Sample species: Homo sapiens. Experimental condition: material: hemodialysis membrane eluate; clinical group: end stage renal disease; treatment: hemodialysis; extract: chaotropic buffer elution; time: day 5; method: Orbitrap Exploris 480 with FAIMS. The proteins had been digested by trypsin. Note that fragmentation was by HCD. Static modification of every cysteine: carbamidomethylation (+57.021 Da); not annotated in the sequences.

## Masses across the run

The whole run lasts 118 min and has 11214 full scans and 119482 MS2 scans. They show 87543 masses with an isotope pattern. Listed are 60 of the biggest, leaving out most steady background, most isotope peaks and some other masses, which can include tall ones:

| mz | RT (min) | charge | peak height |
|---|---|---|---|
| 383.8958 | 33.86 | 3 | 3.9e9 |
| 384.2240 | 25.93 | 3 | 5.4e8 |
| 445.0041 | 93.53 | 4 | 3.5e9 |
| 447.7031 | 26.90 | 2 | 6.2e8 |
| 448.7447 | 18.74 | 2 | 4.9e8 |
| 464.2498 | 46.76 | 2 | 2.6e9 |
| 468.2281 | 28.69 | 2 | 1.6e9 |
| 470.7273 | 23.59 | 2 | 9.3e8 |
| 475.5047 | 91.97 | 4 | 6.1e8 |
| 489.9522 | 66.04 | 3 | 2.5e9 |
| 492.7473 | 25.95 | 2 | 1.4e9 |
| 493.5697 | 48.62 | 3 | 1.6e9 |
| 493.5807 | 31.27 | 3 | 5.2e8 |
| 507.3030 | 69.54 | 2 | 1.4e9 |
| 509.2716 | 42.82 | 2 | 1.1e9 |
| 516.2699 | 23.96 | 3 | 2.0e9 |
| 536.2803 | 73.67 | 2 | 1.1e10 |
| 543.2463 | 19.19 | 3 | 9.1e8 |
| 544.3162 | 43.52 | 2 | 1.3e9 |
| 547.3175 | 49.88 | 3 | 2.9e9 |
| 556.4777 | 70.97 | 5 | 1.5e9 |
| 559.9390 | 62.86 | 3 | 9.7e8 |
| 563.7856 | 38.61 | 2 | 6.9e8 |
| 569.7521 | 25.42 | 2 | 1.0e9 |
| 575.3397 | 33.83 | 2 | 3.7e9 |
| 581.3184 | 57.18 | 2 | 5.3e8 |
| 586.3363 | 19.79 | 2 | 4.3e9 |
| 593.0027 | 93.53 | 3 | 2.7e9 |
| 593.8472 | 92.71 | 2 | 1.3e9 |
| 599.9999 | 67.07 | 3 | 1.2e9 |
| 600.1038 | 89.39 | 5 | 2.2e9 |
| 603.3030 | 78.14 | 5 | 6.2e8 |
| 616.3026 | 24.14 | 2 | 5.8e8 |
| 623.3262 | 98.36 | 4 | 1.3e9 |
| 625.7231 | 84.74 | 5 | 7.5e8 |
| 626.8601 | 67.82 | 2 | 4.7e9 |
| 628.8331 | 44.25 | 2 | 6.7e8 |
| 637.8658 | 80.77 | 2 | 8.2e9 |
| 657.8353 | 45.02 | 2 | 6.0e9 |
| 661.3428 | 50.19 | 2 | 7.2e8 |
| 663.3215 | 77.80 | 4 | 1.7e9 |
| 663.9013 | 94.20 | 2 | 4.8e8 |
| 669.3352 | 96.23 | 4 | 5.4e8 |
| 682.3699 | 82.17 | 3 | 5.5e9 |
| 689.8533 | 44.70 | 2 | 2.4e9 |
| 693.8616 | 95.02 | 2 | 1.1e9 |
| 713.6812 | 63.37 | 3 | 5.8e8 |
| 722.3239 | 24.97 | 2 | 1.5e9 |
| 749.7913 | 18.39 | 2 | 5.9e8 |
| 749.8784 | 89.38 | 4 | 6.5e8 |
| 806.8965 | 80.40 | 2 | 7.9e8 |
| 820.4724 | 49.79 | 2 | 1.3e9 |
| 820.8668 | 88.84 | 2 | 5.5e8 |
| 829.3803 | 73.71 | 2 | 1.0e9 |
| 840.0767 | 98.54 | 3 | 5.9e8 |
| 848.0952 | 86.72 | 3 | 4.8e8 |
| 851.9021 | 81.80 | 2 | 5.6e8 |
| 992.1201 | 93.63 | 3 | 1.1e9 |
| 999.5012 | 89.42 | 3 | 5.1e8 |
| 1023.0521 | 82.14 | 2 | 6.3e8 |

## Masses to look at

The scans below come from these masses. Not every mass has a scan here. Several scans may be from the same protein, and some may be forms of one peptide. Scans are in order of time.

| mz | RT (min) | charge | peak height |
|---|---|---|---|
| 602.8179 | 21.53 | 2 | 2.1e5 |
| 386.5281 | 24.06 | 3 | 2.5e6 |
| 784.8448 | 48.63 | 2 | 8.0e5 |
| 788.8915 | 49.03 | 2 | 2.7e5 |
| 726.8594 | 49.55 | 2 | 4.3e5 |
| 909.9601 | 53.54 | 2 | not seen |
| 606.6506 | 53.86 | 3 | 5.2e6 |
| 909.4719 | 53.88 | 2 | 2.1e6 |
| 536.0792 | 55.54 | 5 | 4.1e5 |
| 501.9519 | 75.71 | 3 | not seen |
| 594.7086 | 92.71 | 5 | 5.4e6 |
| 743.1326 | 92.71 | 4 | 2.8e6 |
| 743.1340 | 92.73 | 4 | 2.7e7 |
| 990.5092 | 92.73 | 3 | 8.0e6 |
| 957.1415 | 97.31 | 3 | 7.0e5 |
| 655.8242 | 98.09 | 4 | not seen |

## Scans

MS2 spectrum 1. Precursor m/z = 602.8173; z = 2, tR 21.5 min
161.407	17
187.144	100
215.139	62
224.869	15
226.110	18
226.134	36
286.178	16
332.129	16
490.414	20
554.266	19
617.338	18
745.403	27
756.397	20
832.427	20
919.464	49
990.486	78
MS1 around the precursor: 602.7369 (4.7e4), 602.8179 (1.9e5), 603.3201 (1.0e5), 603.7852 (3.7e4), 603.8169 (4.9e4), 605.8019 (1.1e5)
Interpreted peaks: 919.464 y7, 990.486 y8 +A, 215.139 b2 +TL, 286.178 b3 +A, 554.266 b5 +MH, 187.144 a2
Match: TLAMHRNAYK (90%)

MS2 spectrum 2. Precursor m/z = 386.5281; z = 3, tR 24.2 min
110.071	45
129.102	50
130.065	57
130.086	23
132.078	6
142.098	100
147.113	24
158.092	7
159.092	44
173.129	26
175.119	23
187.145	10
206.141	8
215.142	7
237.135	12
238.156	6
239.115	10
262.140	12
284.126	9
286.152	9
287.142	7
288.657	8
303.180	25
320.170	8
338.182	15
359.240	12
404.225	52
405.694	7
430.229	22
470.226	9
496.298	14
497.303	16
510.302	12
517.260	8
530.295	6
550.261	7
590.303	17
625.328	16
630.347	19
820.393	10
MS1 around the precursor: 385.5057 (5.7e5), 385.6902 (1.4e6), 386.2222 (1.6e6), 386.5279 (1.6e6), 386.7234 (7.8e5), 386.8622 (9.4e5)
Interpreted peaks: 175.119 y1 +R, 303.180 y2 +Q, 404.225 y3 +T, 590.303 y4 +W, 820.393 y6 +TE, 338.182 b3 +TVH, 158.092 y1-NH3, 286.152 y2-NH3, 287.142 y4-NH3^2, 470.226 y7-H2O^2, 320.170 b3-H2O, 550.261 b5-H2O, 173.129 a2, 110.071 immonium H, 159.092 immonium W
Match: TVHTEWTQR (99%)

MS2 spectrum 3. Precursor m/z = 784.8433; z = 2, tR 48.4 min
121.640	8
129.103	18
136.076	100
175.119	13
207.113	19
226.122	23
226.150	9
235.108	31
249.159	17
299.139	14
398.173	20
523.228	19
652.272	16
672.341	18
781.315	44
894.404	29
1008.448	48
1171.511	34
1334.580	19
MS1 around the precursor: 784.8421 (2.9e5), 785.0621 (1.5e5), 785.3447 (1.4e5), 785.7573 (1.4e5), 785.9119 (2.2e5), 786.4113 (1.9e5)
Interpreted peaks: 175.119 y1 +R, 523.228 y4 +SCT, 652.272 y5 +E, 781.315 y6 +E, 894.404 y7 +L, 1008.448 y8 +N, 1171.511 y9 +Y, 1334.580 y10 +Y, 235.108 b2 +YA, 398.173 b3 +Y, 207.113 a2, 136.076 immonium Y
Match: YAYYNLEESCTR (99%)

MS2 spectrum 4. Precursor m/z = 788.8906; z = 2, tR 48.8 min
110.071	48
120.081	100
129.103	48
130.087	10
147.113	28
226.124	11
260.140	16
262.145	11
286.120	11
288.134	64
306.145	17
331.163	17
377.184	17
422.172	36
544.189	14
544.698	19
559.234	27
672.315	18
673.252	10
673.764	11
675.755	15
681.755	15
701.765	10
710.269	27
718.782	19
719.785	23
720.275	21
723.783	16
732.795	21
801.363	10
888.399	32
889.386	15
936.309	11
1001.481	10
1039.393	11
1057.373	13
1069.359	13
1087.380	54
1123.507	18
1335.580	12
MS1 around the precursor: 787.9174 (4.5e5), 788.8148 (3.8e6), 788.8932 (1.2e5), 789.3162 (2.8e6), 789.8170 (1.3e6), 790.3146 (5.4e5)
Interpreted peaks: 147.113 y1 +K, 262.145 y2 +D, 422.172 y3 +C, 559.234 y4 +H, 672.315 y5 +L, 801.363 y6 +E, 888.399 y7 +S, 1001.481 y8 +L, 129.103 y1-H2O, 130.087 y1-NH3, 288.134 GTF-H2O internal, 306.145 GTF internal, 377.184 GTFA internal, 110.071 immonium H, 120.081 immonium F
Match: KGTFAALSELHCDK (99%)

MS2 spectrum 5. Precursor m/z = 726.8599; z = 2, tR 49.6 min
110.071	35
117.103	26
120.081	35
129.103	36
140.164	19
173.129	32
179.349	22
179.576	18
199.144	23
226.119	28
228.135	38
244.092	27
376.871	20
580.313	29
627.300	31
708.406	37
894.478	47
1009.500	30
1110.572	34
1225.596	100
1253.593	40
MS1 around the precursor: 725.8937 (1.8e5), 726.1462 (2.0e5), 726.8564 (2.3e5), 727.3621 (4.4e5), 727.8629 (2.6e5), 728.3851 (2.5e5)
Interpreted peaks: 580.313 y4, 708.406 y5 +K, 894.478 y6 +W, 1009.500 y7 +D, 1110.572 y8 +T, 1225.596 y9 +D, 228.135 b2 +VQ, 244.092 QD internal
Match: VQDTDWKELYR (99%)

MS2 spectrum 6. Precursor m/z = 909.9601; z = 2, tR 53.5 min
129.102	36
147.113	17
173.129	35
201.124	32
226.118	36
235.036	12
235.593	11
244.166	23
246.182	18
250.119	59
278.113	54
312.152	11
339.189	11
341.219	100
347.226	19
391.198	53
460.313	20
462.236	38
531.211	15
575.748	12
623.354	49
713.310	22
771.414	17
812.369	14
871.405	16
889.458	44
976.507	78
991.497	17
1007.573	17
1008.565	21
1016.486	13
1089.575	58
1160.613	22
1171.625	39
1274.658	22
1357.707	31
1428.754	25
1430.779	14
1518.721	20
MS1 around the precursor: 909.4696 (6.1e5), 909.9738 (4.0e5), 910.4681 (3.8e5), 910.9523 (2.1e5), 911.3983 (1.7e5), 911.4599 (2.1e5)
Interpreted peaks: 147.113 y1 +K, 244.166 y2 +P, 341.219 y3 +P, 623.354 y6 +PGQ, 1008.565 y9 +Q(deam)QK, 1171.625 y10 +Y, 1357.707 y11 +W, 1428.754 y12 +A, 771.414 y13^2 +L, 278.113 b2 +NY, 391.198 b3 +L, 462.236 b4 +A, 129.102 y1-H2O, 250.119 a2, 226.118 QP internal
Match: NYLAWYQ(deam)QKPGQPPK (60%); alternatively NYLAWYQQ(deam)KPGQPPK (30%)
The doubt is over which residue is modified.

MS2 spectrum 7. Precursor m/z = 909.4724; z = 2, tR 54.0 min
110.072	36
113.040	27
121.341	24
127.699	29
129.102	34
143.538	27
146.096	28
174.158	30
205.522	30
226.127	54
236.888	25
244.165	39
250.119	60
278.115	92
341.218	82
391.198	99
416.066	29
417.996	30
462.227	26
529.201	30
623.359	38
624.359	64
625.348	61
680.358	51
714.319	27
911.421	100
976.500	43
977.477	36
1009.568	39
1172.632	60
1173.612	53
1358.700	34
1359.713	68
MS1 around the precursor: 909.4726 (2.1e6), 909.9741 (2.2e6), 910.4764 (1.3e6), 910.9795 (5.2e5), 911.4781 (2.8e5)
Interpreted peaks: 244.165 y2 +PK, 341.218 y3 +P, 623.359 y6 +PGQ, 278.115 b2 +NY, 391.198 b3 +L, 462.227 b4 +A, 129.102 y1-H2O, 250.119 a2
Match: NYLAWYQQKPGQPPK (90%)

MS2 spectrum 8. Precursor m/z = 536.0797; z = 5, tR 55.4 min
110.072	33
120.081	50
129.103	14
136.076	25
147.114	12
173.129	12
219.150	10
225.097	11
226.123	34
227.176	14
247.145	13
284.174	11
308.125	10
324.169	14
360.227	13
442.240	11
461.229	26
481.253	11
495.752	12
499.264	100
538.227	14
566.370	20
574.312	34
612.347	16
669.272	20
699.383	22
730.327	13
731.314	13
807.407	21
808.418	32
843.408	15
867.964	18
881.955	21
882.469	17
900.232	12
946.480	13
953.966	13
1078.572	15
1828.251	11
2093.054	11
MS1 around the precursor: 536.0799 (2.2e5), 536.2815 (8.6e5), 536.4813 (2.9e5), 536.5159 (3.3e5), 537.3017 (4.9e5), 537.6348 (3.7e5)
Interpreted peaks: 147.114 y1 +K, 284.174 y2 +H, 442.240 y4 +GT, 499.264 y5 +G, 612.347 y6 +I, 699.383 y7 +S, 481.253 y15^3, 225.097 b2 +SH, 324.169 b3 +V, 461.229 b4 +H, 574.312 b5 +L, 808.418 b16^2, 881.955 b17^2 +F, 129.103 y1-H2O, 227.176 LI internal, 308.125 GYS internal, 110.072 immonium H, 120.081 immonium F, 136.076 immonium Y
Match: SHVHLIGYSLGAHVSGFAGSSIGGTHK (99%)

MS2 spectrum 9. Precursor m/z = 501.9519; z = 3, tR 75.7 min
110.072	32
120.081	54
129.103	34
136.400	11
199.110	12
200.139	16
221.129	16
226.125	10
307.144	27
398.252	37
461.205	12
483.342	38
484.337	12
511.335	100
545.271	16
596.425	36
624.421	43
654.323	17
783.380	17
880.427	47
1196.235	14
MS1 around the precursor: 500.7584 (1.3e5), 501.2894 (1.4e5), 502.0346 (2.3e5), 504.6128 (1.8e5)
Interpreted peaks: 307.144 y2 +CK, 654.323 y5 +SFI, 783.380 y6 +E, 880.427 y7 +P, 398.252 b3 +RLQ, 511.335 b4 +L, 624.421 b5 +L, 129.103 y1-H2O, 483.342 a4, 596.425 a5, 461.205 PESF internal, 120.081 immonium F
Match: RLQLLPESFICK (99%)

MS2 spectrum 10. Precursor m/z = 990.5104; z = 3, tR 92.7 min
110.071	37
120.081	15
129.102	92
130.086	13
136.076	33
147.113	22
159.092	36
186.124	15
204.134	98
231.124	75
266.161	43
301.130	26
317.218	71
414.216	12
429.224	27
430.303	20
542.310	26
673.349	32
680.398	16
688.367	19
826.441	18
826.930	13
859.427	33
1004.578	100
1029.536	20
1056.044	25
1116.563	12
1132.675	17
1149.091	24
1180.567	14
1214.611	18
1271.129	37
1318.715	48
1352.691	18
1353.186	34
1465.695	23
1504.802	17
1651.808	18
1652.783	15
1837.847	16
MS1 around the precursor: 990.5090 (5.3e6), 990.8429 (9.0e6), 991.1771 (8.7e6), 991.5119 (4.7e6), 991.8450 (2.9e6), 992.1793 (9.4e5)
Interpreted peaks: 147.113 y1 +K, 204.134 y2 +G, 317.218 y3 +I, 430.303 y4 +I, 680.398 y6 +SY, 1004.578 y9 +PNL, 1132.675 y10 +K, 1504.802 y13 +WGE, 826.441 y14^2 +F, 1056.044 y19^2, 1149.091 y20^2 +W, 1214.611 y21^2 +M, 1352.691 y23^2 +YL, 266.161 b2 +KH, 429.224 b3 +Y, 542.310 b4 +L, 673.349 b5 +M, 859.427 b6 +W, 1029.536 b8 +GL, 1116.563 b9 +S, 1465.695 b12 +SDF, 1837.847 b15 +WGE, 129.102 y1-H2O, 130.086 y1-NH3, 186.124 y2-H2O, 1180.567 b20-NH3^2, 301.130 HY internal, 414.216 HYL internal, 688.367 PNLSYI internal, 110.071 immonium H, 120.081 immonium F, 136.076 immonium Y, 159.092 immonium W, 1353.186 y23^2 M+1
Match: KHYLMWGLSSDFWGEKPNLSYIIGK (99%)

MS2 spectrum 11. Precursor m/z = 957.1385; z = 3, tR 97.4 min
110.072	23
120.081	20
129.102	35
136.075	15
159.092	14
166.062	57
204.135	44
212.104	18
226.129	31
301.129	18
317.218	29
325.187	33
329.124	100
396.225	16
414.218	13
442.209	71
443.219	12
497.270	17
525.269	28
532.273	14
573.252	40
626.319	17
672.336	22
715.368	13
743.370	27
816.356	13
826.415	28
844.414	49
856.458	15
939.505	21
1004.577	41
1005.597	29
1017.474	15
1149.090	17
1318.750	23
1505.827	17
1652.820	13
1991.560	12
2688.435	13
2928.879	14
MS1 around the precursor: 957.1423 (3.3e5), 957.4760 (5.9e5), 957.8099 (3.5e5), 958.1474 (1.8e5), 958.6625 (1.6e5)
Interpreted peaks: 204.135 y2 +GK, 317.218 y3 +I, 1004.577 y9, 1318.750 y12 +GEK, 1149.090 y20^2, 166.062 b1 +(fo)-H, 329.124 b2 +Y, 442.209 b3 +L, 573.252 b4 +M, 816.356 b6 +WG, 129.102 y1-H2O, 301.129 a2, 414.218 a3, 212.104 PN internal, 325.187 PNL internal, 110.072 immonium H, 120.081 immonium F, 136.075 immonium Y, 159.092 immonium W
Match: (fo)-HYLMWGLSSDFWGEKPNLSYIIGK (40%)

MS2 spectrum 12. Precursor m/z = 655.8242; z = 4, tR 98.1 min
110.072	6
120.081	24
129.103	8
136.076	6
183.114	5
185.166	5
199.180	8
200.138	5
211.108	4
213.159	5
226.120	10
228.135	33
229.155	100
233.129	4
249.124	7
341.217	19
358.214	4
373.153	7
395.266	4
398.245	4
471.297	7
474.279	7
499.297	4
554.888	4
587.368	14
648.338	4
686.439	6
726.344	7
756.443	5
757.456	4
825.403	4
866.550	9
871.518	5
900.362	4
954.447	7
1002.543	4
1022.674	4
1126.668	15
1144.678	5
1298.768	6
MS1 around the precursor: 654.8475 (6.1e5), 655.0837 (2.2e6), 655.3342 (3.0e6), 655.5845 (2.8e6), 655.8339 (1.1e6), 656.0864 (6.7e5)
Interpreted peaks: 474.279 y3 +WLR, 587.368 y4 +L, 686.439 y5 +V, 871.518 y7 +NA, 1002.543 y8 +M, 726.344 b7, 825.403 b8 +V, 954.447 b9 +E, 110.072 immonium H, 120.081 immonium F
Match: STHALSEVEVESDSFMNAVLWLR (90%)

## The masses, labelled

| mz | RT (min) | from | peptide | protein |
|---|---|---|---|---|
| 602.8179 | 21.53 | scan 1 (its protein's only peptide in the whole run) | TLAMHRNAYK | XKRX (rests on one peptide) |
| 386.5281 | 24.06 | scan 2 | TVHTEWTQR | APEH |
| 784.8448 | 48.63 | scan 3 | YAYYNLEESCTR | C3 |
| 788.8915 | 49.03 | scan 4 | KGTFAALSELHCDK | HBB of Bos taurus (or a close relative), a contaminant |
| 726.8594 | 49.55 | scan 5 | VQDTDWKELYR | FBXO7 |
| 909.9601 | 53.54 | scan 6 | NYLAWYQ(deam)QKPGQPPK (site uncertain) | IGKV4-1 |
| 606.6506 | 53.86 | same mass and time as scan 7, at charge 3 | NYLAWYQQKPGQPPK | IGKV4-1 |
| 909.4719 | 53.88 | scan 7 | NYLAWYQQKPGQPPK | IGKV4-1 |
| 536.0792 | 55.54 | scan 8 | SHVHLIGYSLGAHVSGFAGSSIGGTHK | LIPC |
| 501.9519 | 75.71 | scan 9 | RLQLLPESFICK | FBXO7 |
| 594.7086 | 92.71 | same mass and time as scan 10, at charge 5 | KHYLMWGLSSDFWGEKPNLSYIIGK | C3 |
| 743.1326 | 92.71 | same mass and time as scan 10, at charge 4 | KHYLMWGLSSDFWGEKPNLSYIIGK | C3 |
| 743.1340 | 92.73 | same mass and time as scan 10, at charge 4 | KHYLMWGLSSDFWGEKPNLSYIIGK | C3 |
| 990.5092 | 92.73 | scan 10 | KHYLMWGLSSDFWGEKPNLSYIIGK | C3 |
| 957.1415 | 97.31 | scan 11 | (fo)-HYLMWGLSSDFWGEKPNLSYIIGK (only a guess) | C3, if the peptide is right |
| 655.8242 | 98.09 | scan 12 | STHALSEVEVESDSFMNAVLWLR | APEH |

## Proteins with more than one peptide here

- Scans 2 and 12: 2 peptides of Acylamino-acid-releasing enzyme (APEH, P13798). These scans cover residues 45-53 and 705-727 of its 732 residues.
- Scans 3 and 10: 2 peptides of Complement C3 (C3, P01024). These scans cover residues 1480-1491 and 1600-1624 of its 1663 residues. Scan 11 may belong here too.
- Scans 5 and 9: 2 peptides of F-box only protein 7 (FBXO7, Q9Y3I1). These scans cover residues 276-287 and 387-397 of its 522 residues.